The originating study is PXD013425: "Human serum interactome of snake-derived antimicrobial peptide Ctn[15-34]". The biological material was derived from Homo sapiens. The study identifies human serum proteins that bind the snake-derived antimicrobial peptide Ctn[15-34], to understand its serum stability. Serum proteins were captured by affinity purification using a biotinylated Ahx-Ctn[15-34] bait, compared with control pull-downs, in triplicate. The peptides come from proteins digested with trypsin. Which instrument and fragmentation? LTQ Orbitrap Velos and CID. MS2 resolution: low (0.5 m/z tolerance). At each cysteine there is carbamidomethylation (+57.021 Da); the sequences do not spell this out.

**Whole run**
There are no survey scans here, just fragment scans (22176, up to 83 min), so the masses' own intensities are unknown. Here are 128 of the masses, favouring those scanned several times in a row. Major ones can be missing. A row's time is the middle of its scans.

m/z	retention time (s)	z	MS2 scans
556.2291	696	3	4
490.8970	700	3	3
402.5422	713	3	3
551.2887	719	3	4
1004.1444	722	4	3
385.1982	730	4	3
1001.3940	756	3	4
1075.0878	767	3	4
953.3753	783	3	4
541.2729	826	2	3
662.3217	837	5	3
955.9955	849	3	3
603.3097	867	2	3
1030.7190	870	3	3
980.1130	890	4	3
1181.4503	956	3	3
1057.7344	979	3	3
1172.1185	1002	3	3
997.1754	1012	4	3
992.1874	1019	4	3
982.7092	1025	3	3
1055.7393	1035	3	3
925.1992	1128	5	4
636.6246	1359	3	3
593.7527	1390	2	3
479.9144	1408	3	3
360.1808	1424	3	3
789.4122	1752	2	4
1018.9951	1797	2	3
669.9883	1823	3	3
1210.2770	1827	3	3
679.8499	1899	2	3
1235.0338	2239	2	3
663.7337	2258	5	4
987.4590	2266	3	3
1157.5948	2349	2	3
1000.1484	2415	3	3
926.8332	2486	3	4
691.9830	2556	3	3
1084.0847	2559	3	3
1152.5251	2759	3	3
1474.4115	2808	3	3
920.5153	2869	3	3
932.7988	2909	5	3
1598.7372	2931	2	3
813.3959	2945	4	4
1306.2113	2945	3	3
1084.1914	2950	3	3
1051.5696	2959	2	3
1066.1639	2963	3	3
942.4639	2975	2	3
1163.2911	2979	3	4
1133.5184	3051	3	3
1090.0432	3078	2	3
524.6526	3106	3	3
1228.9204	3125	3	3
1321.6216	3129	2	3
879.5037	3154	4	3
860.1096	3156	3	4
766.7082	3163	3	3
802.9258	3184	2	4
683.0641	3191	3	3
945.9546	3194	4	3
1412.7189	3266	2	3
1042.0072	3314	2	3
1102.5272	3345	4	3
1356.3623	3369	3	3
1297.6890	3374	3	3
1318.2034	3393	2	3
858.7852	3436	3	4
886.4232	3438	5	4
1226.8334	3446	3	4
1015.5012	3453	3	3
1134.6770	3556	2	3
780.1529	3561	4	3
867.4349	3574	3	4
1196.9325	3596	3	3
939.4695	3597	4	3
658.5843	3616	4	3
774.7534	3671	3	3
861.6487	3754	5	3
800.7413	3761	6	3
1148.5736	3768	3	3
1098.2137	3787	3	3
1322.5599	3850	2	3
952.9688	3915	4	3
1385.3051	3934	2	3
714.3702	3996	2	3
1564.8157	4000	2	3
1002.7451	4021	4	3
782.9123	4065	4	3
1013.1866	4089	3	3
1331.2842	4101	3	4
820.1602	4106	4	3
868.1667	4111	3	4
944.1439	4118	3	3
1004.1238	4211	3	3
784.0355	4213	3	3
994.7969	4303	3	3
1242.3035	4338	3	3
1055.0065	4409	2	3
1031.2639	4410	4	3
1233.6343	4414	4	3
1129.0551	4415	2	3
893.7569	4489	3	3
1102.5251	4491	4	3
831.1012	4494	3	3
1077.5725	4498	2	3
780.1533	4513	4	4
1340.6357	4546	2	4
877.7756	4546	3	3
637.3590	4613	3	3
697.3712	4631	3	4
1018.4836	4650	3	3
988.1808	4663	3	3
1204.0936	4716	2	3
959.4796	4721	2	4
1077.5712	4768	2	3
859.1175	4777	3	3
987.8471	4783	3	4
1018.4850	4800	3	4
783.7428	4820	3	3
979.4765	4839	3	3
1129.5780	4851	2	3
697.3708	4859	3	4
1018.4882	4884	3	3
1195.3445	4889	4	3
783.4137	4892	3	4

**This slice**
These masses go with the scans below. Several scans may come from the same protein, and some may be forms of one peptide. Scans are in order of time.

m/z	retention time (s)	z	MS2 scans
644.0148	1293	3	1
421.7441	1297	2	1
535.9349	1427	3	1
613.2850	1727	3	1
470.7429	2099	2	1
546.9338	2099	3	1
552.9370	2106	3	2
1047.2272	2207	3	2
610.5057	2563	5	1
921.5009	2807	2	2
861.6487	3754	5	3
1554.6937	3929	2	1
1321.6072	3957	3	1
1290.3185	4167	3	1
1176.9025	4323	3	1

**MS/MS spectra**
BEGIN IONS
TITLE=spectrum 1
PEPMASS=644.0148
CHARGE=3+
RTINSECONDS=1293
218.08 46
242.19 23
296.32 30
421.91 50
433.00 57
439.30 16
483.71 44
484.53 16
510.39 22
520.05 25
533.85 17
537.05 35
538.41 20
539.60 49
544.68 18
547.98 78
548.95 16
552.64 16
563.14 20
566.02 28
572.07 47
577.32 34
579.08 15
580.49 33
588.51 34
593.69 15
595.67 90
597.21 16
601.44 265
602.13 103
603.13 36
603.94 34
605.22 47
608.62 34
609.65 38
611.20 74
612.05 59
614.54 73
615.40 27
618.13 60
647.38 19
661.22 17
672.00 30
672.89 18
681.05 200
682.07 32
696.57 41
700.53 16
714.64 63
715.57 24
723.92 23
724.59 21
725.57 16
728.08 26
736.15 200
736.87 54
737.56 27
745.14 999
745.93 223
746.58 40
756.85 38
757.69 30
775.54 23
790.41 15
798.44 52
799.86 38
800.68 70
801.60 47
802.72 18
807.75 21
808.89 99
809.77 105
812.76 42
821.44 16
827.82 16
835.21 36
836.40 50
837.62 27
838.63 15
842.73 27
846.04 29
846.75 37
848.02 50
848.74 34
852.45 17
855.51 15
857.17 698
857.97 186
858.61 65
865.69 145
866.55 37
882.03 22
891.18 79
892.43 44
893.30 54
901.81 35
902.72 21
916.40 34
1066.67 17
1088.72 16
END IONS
Best candidate: VTIKPAPETEKRPQDAK with a sodium ion in place of a proton (+21.982 Da); the site is not settled
Match confidence: strong, 90%
Fragment ions:
m/z 218.08: y_2
m/z 595.67: b_16³⁺
m/z 736.15: y_6 or y_13-H2O²⁺
m/z 745.14: y_13²⁺
m/z 808.89: y_14²⁺
m/z 836.40: b_8
m/z 857.17: b_15²⁺
m/z 865.69: y_15²⁺

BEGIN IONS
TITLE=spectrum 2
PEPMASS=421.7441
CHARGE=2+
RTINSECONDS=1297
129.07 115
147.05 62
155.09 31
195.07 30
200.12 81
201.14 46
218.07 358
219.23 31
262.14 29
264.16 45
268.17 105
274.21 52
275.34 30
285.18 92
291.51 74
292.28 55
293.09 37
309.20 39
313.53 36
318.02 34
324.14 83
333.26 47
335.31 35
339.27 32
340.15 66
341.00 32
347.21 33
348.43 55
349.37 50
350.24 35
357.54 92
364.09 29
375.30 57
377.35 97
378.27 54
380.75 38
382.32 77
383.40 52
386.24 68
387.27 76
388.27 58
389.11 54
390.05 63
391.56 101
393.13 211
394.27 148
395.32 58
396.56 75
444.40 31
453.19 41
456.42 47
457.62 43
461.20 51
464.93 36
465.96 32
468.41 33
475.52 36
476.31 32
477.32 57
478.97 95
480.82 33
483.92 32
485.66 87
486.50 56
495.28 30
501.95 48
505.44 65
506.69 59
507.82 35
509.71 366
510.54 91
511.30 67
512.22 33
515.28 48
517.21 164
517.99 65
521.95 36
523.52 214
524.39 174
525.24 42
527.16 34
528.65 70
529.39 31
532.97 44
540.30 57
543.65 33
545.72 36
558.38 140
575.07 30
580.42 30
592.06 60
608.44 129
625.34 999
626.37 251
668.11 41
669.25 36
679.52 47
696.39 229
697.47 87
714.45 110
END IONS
Best candidate: KRPQDAK
Match confidence: very strong, 99%
Fragment ions:
m/z 129.07: y_1-H2O
m/z 147.05: y_1
m/z 200.12: y_2-H2O
m/z 218.07: y_2
m/z 268.17: b_2-NH3
m/z 285.18: b_2
m/z 333.26: y_3
m/z 382.32: b_3
m/z 461.20: y_4
m/z 558.38: y_5
m/z 608.44: b_5-NH3
m/z 625.34: b_5
m/z 626.37: b_5 isotope
m/z 696.39: b_6
m/z 697.47: b_6 isotope
m/z 714.45: y_6

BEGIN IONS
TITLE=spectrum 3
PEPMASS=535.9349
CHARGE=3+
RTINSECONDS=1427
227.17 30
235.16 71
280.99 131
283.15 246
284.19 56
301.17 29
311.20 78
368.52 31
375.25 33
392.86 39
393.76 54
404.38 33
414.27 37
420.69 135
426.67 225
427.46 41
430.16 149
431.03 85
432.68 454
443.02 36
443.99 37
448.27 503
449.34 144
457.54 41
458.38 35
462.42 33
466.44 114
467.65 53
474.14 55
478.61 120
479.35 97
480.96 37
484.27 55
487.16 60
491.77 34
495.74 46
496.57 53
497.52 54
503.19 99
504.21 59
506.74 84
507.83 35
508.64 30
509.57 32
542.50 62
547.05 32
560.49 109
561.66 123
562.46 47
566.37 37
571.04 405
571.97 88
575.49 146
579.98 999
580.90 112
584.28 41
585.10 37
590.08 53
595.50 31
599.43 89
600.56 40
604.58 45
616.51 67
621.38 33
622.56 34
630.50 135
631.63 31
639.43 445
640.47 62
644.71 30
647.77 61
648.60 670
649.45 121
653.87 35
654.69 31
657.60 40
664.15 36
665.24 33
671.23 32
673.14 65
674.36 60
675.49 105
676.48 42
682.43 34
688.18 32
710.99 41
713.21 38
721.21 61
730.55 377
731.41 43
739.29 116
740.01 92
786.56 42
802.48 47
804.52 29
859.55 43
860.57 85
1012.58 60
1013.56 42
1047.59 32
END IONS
Best candidate: FYHPEKEDGKLN[Deamidated]K
Match confidence: strong, 95%
Fragment ions:
m/z 280.99: y_5²⁺
m/z 283.15: a_2
m/z 311.20: b_2
m/z 375.25: y_3
m/z 430.16: b_3-H2O
m/z 432.68: y_11³⁺
m/z 448.27: b_3
m/z 449.34: b_3 isotope
m/z 466.44: b_7²⁺
m/z 503.19: y_4
m/z 560.49: y_5
m/z 571.04: y_10-H2O²⁺
m/z 579.98: y_10²⁺
m/z 639.43: y_11-H2O²⁺
m/z 648.60: y_11²⁺
m/z 675.49: y_6
m/z 676.48: y_6 isotope
m/z 802.48: b_6
m/z 804.52: y_7

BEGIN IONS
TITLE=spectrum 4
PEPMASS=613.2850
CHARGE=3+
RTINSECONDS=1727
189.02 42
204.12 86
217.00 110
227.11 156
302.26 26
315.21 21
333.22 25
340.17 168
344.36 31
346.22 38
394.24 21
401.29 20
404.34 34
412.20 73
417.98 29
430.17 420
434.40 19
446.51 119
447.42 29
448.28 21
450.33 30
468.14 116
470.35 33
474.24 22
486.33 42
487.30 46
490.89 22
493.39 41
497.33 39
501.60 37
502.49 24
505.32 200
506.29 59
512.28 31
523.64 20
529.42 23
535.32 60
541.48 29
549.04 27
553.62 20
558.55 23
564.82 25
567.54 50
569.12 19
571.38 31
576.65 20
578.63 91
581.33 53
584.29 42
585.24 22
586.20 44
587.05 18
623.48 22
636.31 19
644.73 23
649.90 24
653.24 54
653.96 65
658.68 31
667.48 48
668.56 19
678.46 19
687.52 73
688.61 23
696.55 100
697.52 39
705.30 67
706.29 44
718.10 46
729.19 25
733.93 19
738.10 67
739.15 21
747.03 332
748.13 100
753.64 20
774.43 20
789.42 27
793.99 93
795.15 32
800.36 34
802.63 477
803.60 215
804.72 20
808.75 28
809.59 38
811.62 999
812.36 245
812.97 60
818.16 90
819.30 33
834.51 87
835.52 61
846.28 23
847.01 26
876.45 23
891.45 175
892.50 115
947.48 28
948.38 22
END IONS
Best candidate: no reliable match

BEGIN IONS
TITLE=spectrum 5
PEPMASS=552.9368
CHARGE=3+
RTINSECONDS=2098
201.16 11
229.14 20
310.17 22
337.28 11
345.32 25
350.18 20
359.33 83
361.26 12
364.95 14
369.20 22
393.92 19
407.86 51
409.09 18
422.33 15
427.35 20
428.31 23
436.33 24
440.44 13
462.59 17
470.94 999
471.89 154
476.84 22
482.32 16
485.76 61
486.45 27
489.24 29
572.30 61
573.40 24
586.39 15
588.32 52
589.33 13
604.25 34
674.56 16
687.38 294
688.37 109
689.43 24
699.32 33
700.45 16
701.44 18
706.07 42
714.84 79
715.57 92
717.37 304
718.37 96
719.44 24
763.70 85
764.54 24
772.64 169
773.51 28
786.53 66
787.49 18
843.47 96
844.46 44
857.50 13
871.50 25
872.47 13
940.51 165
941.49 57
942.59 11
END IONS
Best candidate: LDKACEPGVDYVYK
Match confidence: very strong, 99%
Fragment ions:
m/z 310.17: y_2
m/z 359.33: b_6²⁺
m/z 407.86: b_7²⁺
m/z 428.31: b_4
m/z 436.33: b_8²⁺
m/z 470.94: y_8²⁺
m/z 485.76: b_9²⁺
m/z 572.30: y_4
m/z 573.40: y_4 isotope
m/z 588.32: b_5
m/z 589.33: b_5 isotope
m/z 687.38: y_5
m/z 688.37: y_5 isotope
m/z 699.32: b_6-H2O
m/z 700.45: b_6-H2O isotope
m/z 714.84: y_12²⁺
m/z 717.37: b_6
m/z 718.37: b_6 isotope
m/z 763.70: y_13-H2O²⁺ or y_13-NH3²⁺
m/z 772.64: y_13²⁺
m/z 786.53: y_6
m/z 787.49: y_6 isotope
m/z 843.47: y_7
m/z 844.46: y_7 isotope
m/z 871.50: b_8
m/z 872.47: b_8 isotope
m/z 940.51: y_8
m/z 941.49: y_8 isotope

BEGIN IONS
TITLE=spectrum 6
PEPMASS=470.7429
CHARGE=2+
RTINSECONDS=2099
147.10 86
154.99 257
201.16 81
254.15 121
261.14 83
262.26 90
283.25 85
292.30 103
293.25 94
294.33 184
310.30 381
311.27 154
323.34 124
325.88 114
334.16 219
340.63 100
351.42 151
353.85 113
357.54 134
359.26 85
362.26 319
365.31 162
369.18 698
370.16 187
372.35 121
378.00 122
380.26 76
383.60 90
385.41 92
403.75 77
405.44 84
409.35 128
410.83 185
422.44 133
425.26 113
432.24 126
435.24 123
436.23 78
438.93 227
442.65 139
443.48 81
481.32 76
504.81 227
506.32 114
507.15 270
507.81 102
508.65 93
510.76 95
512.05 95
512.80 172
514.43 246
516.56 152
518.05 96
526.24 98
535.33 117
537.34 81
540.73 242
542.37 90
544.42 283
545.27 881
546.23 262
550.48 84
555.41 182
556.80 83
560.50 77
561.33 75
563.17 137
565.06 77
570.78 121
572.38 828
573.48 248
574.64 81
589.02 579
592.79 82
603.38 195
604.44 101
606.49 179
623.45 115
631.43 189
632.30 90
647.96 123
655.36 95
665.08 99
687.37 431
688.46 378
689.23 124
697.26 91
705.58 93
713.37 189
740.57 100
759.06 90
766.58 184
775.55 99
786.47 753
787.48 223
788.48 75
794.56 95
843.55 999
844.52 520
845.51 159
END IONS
Compared with scan 5, this peptide measures about 716.32 Da lighter. Recurring here: that scan's y_2, y_4, y_5, y_6 and y_7.
Best candidate: PGVDYVYK
Match confidence: very strong, 99%
Fragment ions:
m/z 147.10: y_1
m/z 254.15: b_3
m/z 310.30: y_2
m/z 369.18: b_4
m/z 370.16: b_4 isotope
m/z 409.35: y_3
m/z 572.38: y_4
m/z 573.48: y_4 isotope
m/z 631.43: b_6
m/z 632.30: b_6 isotope
m/z 687.37: y_5
m/z 786.47: y_6
m/z 787.48: y_6 isotope
m/z 794.56: b_7
m/z 843.55: y_7
m/z 844.52: y_7 isotope

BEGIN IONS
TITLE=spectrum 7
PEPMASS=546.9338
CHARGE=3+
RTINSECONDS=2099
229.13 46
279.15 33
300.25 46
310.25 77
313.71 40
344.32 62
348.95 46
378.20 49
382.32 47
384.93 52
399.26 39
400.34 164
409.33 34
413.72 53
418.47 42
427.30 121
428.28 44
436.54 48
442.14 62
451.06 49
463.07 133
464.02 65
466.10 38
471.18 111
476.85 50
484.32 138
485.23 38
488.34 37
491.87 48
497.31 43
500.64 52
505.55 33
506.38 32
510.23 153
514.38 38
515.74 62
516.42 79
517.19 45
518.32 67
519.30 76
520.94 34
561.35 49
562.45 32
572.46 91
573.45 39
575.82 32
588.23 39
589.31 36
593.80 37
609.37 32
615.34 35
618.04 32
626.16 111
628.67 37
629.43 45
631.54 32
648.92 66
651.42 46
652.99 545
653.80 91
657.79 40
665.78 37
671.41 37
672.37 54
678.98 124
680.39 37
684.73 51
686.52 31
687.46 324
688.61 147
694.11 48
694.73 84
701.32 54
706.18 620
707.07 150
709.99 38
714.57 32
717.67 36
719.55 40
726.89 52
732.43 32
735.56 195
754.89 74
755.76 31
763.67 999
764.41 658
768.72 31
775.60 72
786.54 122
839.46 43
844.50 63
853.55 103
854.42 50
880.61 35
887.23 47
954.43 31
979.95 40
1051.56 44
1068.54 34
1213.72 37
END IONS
Compared with scan 5, the neutral mass is about 18.01 Da lighter. The peaks in common include that scan's y_2, y_4, y_5 and y_6. Shifted by that mass, divided by the ion's charge: scan 5's b_8 to 853.55, b_8²⁺ to 427.30, b_9²⁺ to 476.85, y_12²⁺ to 706.18, y_13²⁺ to 763.67.
Best candidate: LDKACE[Dehydrated]PGVDYVYK
Match confidence: strong, 85%
Runners-up: anything else - very weak, 15%
Fragment ions:
m/z 229.13: b_2
m/z 310.25: y_2
m/z 400.34: a_4
m/z 409.33: y_3
m/z 427.30: b_8²⁺
m/z 471.18: y_8²⁺ or y_12³⁺
m/z 476.85: b_9²⁺
m/z 572.46: y_4
m/z 573.45: y_4 isotope
m/z 687.46: y_5
m/z 688.61: y_5 isotope
m/z 706.18: y_12²⁺
m/z 763.67: y_13²⁺
m/z 786.54: y_6
m/z 853.55: b_8
m/z 854.42: b_8 isotope
m/z 1051.56: y_9

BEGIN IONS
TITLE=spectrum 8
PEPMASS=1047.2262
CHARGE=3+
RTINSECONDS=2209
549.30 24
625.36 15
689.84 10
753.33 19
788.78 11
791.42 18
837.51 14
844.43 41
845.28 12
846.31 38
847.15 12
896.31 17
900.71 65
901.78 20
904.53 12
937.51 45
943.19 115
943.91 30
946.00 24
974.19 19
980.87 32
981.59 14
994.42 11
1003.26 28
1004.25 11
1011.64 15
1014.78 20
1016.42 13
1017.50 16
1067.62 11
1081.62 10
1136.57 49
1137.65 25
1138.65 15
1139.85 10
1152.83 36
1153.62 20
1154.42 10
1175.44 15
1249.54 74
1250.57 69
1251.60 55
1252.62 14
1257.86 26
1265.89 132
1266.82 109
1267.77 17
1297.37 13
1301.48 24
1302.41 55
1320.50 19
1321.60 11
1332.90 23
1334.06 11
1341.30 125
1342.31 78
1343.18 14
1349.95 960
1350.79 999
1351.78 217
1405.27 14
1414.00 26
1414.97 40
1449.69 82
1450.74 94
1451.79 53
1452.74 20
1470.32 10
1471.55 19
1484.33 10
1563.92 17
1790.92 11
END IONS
Best candidate: VTIKPAPETEKRPQDAKNTMILEICTR
Match confidence: very strong, 99%
Fragment ions:
m/z 549.30: y_4
m/z 937.51: b_9
m/z 943.19: y_24³⁺
m/z 946.00: b_17²⁺
m/z 1136.57: y_9
m/z 1137.65: y_9 isotope
m/z 1152.83: y_19²⁺
m/z 1265.89: y_21²⁺
m/z 1301.48: y_22²⁺
m/z 1349.95: y_23²⁺
m/z 1350.79: b_12
m/z 1351.78: b_12 isotope
m/z 1414.00: y_24²⁺
m/z 1449.69: y_12

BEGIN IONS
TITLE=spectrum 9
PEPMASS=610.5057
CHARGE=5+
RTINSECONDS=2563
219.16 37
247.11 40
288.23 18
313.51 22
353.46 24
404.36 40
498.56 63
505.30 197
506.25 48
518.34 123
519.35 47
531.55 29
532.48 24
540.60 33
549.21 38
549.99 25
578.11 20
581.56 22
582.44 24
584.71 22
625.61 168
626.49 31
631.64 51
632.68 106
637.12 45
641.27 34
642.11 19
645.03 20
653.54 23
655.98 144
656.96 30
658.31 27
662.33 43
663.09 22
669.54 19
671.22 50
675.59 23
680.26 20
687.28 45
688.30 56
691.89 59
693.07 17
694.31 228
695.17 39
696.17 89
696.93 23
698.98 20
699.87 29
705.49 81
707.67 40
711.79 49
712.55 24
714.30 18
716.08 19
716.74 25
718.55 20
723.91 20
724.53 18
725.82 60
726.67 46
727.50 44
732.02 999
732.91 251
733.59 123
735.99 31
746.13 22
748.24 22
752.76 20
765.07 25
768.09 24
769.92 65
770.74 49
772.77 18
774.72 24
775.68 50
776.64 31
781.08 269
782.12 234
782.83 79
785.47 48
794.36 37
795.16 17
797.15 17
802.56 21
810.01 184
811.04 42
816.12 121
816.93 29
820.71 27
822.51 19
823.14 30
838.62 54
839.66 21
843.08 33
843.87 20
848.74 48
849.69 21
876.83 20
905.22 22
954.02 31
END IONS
Best candidate: IHWESASLLRSEETKENEGFTVTAEGK
Match confidence: very strong, 99%
Fragment ions:
m/z 404.36: y_4
m/z 505.30: y_5
m/z 506.25: y_5 isotope
m/z 816.12: b_21³⁺

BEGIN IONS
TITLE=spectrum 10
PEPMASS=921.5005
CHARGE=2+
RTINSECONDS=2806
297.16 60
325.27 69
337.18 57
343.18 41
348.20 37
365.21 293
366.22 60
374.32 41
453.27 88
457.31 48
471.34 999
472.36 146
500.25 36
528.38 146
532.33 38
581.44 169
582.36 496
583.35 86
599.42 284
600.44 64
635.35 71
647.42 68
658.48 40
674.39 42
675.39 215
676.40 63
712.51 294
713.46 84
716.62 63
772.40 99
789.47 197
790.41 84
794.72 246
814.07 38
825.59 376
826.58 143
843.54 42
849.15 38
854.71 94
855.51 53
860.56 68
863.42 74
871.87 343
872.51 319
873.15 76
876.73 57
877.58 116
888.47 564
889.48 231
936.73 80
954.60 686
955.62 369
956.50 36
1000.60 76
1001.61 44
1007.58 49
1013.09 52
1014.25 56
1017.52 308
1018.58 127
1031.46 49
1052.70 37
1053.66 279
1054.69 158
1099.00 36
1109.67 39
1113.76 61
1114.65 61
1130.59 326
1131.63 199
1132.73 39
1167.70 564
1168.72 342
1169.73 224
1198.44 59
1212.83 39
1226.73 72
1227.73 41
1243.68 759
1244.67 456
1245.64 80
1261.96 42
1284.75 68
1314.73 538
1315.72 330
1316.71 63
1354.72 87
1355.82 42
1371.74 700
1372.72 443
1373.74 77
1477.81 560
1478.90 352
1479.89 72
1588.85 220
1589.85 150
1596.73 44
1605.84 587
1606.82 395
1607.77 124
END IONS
Best candidate: VHQYFNVELIQPGAVK
Match confidence: very strong, 99%
Fragment ions:
m/z 337.18: a_3
m/z 348.20: b_3-NH3
m/z 365.21: b_3
m/z 366.22: b_3 isotope
m/z 374.32: y_4
m/z 453.27: y_5-H2O
m/z 471.34: y_5
m/z 472.36: y_5 isotope
m/z 500.25: a_4
m/z 528.38: b_4
m/z 581.44: y_6-H2O
m/z 582.36: y_6-NH3
m/z 583.35: y_6-NH3 isotope
m/z 599.42: y_6
m/z 600.44: y_6 isotope
m/z 647.42: a_5
m/z 675.39: b_5
m/z 676.40: b_5 isotope
m/z 712.51: y_7
m/z 713.46: y_7 isotope
m/z 772.40: b_6-NH3
m/z 789.47: b_6
m/z 790.41: b_6 isotope
m/z 825.59: y_8
m/z 826.58: y_8 isotope
m/z 860.56: a_7
m/z 871.87: y_15²⁺
m/z 888.47: b_7
m/z 889.48: b_7 isotope
m/z 954.60: y_9
m/z 955.62: y_9 isotope
m/z 1000.60: b_8-NH3
m/z 1001.61: b_8-NH3 isotope
m/z 1017.52: b_8
m/z 1018.58: b_8 isotope
m/z 1053.66: y_10
m/z 1054.69: y_10 isotope
m/z 1130.59: b_9
m/z 1131.63: b_9 isotope
m/z 1167.70: y_11
m/z 1168.72: y_11 isotope
m/z 1226.73: b_10-NH3
m/z 1227.73: b_10-NH3 isotope
m/z 1243.68: b_10
m/z 1244.67: b_10 isotope
m/z 1314.73: y_12
m/z 1315.72: y_12 isotope
m/z 1354.72: b_11-NH3
m/z 1355.82: b_11-NH3 isotope
m/z 1371.74: b_11
m/z 1372.72: b_11 isotope
m/z 1477.81: y_13
m/z 1478.90: y_13 isotope
m/z 1588.85: y_14-NH3
m/z 1589.85: y_14-NH3 isotope
m/z 1596.73: b_14
m/z 1605.84: y_14
m/z 1606.82: y_14 isotope

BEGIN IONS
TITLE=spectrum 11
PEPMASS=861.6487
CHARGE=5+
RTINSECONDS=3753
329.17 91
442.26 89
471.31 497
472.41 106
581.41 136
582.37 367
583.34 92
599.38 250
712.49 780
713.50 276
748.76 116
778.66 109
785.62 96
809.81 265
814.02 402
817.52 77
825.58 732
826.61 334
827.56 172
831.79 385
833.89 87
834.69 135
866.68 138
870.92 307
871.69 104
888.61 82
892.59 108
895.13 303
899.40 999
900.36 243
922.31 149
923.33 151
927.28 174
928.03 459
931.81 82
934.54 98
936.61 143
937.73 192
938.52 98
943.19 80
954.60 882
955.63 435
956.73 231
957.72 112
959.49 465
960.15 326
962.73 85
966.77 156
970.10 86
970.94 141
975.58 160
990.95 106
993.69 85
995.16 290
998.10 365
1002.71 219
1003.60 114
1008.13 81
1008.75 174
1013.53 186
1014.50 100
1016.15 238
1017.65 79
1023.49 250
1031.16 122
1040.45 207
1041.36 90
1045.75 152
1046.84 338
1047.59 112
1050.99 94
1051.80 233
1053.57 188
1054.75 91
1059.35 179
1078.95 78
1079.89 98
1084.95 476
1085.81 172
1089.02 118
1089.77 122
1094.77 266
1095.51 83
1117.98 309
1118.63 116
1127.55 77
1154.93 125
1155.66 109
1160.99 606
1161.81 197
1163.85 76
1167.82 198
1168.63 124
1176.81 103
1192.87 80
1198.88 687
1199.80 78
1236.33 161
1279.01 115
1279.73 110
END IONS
Compared with scan 10, this peptide measures about 2462.22 Da heavier. Shared peaks include scan 10's y_5, y_6, y_7, y_8, y_9, y_10 and y_11.
Best candidate: NTLIIYLDKVSHSEDDCLAFKVHQYFNVELIQPGAVK
Match confidence: very strong, 98%
Fragment ions:
m/z 329.17: b_3
m/z 442.26: b_4
m/z 471.31: y_5
m/z 472.41: y_5 isotope
m/z 581.41: y_6-H2O
m/z 599.38: y_6
m/z 712.49: y_7
m/z 713.50: y_7 isotope
m/z 825.58: y_8
m/z 826.61: y_8 isotope
m/z 936.61: y_9-H2O
m/z 954.60: y_9
m/z 955.63: y_9 isotope
m/z 1002.71: b_17²⁺
m/z 1046.84: b_26³⁺
m/z 1053.57: y_10
m/z 1054.75: y_10 isotope
m/z 1059.35: y_18²⁺ or b_18²⁺
m/z 1084.95: b_27³⁺
m/z 1094.77: y_19²⁺ or b_19²⁺
m/z 1117.98: b_28³⁺
m/z 1160.99: b_29³⁺
m/z 1167.82: y_11
m/z 1168.63: y_11 isotope

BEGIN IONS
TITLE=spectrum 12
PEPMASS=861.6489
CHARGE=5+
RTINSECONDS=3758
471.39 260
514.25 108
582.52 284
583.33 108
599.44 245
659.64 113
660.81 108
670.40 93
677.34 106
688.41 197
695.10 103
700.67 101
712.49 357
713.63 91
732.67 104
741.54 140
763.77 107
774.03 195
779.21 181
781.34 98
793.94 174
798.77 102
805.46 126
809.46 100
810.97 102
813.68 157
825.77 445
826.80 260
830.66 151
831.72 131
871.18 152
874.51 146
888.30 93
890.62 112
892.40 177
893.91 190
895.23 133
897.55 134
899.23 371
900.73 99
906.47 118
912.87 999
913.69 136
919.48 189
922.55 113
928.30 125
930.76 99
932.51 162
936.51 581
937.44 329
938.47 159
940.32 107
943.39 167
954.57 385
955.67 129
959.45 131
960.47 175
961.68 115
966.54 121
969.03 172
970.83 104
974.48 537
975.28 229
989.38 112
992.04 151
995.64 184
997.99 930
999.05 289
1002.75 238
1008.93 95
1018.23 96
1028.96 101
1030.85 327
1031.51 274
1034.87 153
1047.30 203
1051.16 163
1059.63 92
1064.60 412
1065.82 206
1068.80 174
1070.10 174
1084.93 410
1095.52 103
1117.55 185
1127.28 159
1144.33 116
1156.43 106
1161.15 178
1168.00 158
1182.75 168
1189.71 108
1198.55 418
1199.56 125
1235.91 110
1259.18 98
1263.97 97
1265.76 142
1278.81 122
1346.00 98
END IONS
The same precursor as scan 11 and at about the same time. Shared peaks include scan 11's b_27³⁺, y_5, y_6, y_7, y_8 and y_9.
Best candidate: NTLIIYLDKVSHSEDDCLAFKVHQYFNVELIQPGAVK
Match confidence: strong, 90%
Fragment ions:
m/z 471.39: y_5
m/z 599.44: y_6
m/z 712.49: y_7
m/z 713.63: y_7 isotope
m/z 825.77: y_8
m/z 826.80: y_8 isotope
m/z 922.55: b_16²⁺
m/z 954.57: y_9
m/z 955.67: y_9 isotope
m/z 997.99: b_25³⁺
m/z 1084.93: b_27³⁺
m/z 1198.55: b_30³⁺

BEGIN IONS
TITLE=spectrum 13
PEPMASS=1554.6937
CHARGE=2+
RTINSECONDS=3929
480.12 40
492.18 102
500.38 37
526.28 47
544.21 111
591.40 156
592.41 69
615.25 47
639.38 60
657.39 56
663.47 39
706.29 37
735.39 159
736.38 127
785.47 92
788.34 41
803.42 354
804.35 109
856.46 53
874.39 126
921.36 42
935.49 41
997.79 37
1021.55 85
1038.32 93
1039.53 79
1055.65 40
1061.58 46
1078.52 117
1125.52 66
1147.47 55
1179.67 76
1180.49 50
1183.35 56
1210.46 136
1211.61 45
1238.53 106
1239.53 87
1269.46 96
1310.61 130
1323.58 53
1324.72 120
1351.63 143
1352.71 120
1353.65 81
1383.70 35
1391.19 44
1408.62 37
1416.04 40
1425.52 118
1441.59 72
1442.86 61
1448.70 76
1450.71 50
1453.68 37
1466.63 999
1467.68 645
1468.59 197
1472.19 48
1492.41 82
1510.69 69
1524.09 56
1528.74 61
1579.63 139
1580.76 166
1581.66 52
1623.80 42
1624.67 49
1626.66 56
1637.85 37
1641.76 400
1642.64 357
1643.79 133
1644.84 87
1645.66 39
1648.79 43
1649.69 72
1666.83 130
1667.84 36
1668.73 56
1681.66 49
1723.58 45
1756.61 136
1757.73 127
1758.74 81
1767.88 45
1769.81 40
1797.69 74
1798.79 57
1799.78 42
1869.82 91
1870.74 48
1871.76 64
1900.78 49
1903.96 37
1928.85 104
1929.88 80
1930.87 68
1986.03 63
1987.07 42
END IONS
Best candidate: YRGDQDATMSILDISMMTGFAPDTDDLK at M+1
Match confidence: strong, 85%
Runners-up: anything else - very weak, 15%
Fragment ions:
m/z 492.18: b_4
m/z 591.40: y_5
m/z 706.29: y_6
m/z 735.39: b_6
m/z 785.47: y_7-H2O
m/z 788.34: b_7-H2O
m/z 803.42: y_7
m/z 804.35: y_7 isotope
m/z 856.46: y_8-H2O
m/z 874.39: y_8
m/z 935.49: y_17²⁺
m/z 1021.55: y_9
m/z 1038.32: b_9
m/z 1061.58: y_10-NH3
m/z 1078.52: y_10
m/z 1125.52: b_10
m/z 1179.67: y_11
m/z 1180.49: y_11 isotope
m/z 1238.53: b_11
m/z 1239.53: b_11 isotope
m/z 1310.61: y_12
m/z 1323.58: a_12
m/z 1351.63: b_12
m/z 1352.71: b_12 isotope
m/z 1441.59: y_13
m/z 1448.70: b_13-H2O
m/z 1466.63: b_13
m/z 1467.68: b_13 isotope
m/z 1510.69: y_14-H2O
m/z 1528.74: y_14
m/z 1579.63: b_14
m/z 1580.76: b_14 isotope
m/z 1623.80: y_15-H2O
m/z 1624.67: y_15-NH3
m/z 1641.76: y_15
m/z 1642.64: y_15 isotope
m/z 1648.79: b_15-H2O
m/z 1649.69: b_15-NH3
m/z 1666.83: b_15
m/z 1667.84: b_15 isotope
m/z 1769.81: a_16
m/z 1797.69: b_16
m/z 1798.79: b_16 isotope
m/z 1869.82: y_17
m/z 1870.74: y_17 isotope
m/z 1928.85: b_17
m/z 1929.88: b_17 isotope

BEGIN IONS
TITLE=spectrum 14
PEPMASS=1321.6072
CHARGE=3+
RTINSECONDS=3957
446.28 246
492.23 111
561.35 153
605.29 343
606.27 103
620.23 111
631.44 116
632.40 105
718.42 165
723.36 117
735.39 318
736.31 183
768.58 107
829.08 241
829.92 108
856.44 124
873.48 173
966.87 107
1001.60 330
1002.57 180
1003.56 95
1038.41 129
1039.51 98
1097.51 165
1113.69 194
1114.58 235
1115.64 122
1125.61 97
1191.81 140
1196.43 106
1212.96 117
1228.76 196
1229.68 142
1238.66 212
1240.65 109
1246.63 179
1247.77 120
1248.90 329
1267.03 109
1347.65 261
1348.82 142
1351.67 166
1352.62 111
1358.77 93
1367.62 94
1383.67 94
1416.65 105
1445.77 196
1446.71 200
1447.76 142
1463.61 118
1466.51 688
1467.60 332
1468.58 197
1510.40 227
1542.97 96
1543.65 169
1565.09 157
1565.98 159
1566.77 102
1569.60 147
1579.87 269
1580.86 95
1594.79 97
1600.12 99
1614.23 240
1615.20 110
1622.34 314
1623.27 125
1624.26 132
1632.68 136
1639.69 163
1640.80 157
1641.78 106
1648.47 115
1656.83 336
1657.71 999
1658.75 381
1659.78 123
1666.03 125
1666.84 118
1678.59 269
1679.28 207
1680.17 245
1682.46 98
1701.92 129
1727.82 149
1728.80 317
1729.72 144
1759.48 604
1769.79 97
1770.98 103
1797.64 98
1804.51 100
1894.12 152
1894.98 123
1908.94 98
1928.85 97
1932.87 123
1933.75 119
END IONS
Best candidate: none found

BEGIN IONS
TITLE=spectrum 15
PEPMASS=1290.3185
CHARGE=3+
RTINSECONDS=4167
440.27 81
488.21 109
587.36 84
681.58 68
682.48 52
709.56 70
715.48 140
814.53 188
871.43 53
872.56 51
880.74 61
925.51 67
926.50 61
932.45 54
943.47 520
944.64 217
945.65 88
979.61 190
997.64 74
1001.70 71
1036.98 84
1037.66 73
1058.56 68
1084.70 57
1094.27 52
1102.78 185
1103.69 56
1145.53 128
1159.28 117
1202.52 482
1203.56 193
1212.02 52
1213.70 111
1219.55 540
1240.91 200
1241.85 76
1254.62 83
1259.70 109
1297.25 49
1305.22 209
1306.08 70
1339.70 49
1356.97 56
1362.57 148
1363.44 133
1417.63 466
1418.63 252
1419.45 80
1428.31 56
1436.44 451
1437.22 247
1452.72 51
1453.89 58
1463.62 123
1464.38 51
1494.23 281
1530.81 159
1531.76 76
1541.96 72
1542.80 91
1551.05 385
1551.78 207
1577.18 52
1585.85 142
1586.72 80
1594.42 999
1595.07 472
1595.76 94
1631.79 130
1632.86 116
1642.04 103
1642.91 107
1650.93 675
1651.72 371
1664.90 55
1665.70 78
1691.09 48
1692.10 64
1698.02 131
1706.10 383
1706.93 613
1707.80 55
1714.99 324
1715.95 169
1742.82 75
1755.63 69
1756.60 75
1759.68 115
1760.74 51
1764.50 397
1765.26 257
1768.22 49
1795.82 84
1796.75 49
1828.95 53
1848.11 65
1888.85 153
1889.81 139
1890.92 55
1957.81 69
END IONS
Best candidate: LVKVQLSNDFDEYIMAIEQTIKSGSDEVQVGQQR at M+1
Match confidence: moderate, 70%
Runners-up: LVKVQLSNDFDEYIMAIEQ[Deamidated]TIKSGSDEVQVGQQR - very weak, 15%; anything else - very weak, 15%
Fragment ions for the first candidate:
m/z 440.27: b_4
m/z 488.21: y_4
m/z 587.36: y_5
m/z 681.58: b_6
m/z 709.56: y_13²⁺
m/z 715.48: y_6
m/z 814.53: y_7
m/z 925.51: y_8-H2O
m/z 943.47: y_8
m/z 944.64: y_8 isotope
m/z 979.61: b_9-H2O
m/z 997.64: b_9
m/z 1001.70: y_18²⁺
m/z 1036.98: y_19²⁺
m/z 1058.56: y_9
m/z 1102.78: y_20²⁺
m/z 1145.53: y_10
m/z 1159.28: y_21²⁺
m/z 1202.52: y_11
m/z 1203.56: y_11 isotope
m/z 1219.55: y_32³⁺
m/z 1240.91: y_22²⁺
m/z 1259.70: b_11
m/z 1305.22: y_23²⁺
m/z 1362.57: y_24²⁺ or b_24²⁺
m/z 1417.63: y_13
m/z 1418.63: y_13 isotope
m/z 1436.44: y_25²⁺
m/z 1463.62: b_26²⁺
m/z 1530.81: y_14
m/z 1531.76: y_14 isotope
m/z 1551.05: y_27²⁺
m/z 1551.78: b_13
m/z 1577.18: b_28²⁺
m/z 1594.42: y_28²⁺
m/z 1631.79: y_15
m/z 1632.86: y_15 isotope
m/z 1650.93: y_29²⁺
m/z 1664.90: b_14
m/z 1691.09: b_30²⁺
m/z 1714.99: y_30²⁺
m/z 1742.82: y_16-NH3
m/z 1764.50: y_31²⁺
m/z 1795.82: b_15
m/z 1796.75: b_15 isotope
m/z 1888.85: y_17
m/z 1889.81: y_17 isotope

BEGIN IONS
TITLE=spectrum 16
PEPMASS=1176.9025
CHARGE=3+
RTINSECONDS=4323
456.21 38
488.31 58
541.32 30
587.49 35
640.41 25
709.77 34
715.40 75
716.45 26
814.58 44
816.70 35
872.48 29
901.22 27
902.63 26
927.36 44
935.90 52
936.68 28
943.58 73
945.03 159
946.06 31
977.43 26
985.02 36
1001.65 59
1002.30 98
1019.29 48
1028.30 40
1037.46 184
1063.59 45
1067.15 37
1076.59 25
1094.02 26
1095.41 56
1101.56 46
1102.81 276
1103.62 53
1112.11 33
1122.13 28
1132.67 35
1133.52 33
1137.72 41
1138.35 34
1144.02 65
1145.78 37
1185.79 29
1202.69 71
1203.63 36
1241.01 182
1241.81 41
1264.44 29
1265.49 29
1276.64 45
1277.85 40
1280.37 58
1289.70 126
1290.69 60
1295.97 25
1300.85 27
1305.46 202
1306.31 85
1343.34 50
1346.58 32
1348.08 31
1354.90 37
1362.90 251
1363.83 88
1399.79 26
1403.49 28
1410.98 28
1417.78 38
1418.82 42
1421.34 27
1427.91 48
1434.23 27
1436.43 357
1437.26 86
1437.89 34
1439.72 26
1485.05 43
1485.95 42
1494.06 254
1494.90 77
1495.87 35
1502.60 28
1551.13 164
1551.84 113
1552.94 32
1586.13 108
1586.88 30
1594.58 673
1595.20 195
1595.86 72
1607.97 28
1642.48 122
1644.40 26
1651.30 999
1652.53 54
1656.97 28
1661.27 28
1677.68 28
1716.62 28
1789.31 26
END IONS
Best candidate: VQLSNDFDEYIMAIEQ[Deamidated]TIKSGSDEVQVGQQR
Match confidence: weak, 55%
Runners-up: VQLSN[Deamidated]DFDEYIMAIEQTIKSGSDEVQVGQQR - very weak, 10%; anything else - very weak, 35%
Fragment ions for the first candidate:
m/z 488.31: y_4
m/z 587.49: y_5
m/z 640.41: b_6-NH3
m/z 715.40: y_6
m/z 716.45: y_6 isotope
m/z 814.58: y_7
m/z 816.70: y_15²⁺
m/z 943.58: y_8
m/z 1002.30: y_18²⁺
m/z 1037.46: y_19²⁺
m/z 1202.69: y_11
m/z 1203.63: y_11 isotope
m/z 1241.01: y_22²⁺
m/z 1289.70: y_12
m/z 1290.69: y_12 isotope
m/z 1305.46: y_23²⁺
m/z 1417.78: y_13
m/z 1436.43: y_25²⁺
m/z 1494.06: y_26²⁺
m/z 1551.13: y_27²⁺
m/z 1586.13: y_28-H2O²⁺ or y_28-NH3²⁺
m/z 1594.58: y_28²⁺
m/z 1642.48: y_29-H2O²⁺
m/z 1651.30: y_29²⁺

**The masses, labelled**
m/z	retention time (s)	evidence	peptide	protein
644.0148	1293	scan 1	VTIKPAPETEKRPQDAK, carrying a sodium ion in place of a proton (+21.982 Da) at an undetermined site	C3
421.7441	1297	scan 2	KRPQDAK	C3
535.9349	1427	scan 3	FYHPEKEDGKLN[Deamidated]K	C3
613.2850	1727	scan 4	not assigned	-
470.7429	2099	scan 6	PGVDYVYK	C3
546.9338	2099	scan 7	LDKACE[Dehydrated]PGVDYVYK	C3
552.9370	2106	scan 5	LDKACEPGVDYVYK	C3
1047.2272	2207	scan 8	VTIKPAPETEKRPQDAKNTMILEICTR	C3
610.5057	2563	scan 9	IHWESASLLRSEETKENEGFTVTAEGK	C3
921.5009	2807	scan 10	VHQYFNVELIQPGAVK	C3
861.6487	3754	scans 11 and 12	NTLIIYLDKVSHSEDDCLAFKVHQYFNVELIQPGAVK	C3
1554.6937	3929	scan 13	YRGDQDATMSILDISMMTGFAPDTDDLK at M+1	C3
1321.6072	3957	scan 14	not assigned	-
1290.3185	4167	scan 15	LVKVQLSNDFDEYIMAIEQTIKSGSDEVQVGQQR at M+1 (uncertain)	C3
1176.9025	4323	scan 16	VQLSNDFDEYIMAIEQ[Deamidated]TIKSGSDEVQVGQQR (uncertain)	C3, if the peptide is right

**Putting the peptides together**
- Scans 1, 2, 3, 5, 6, 7, 8, 9, 10, 11, 12, 13 and 15: 11 peptides of Complement C3 (C3, P01024). These scans cover residues 1311-1337, 1365-1419, 1442-1478, 1492-1504, 1533-1546 and 1549-1582 of its 1663 residues. Scan 16 may belong here too.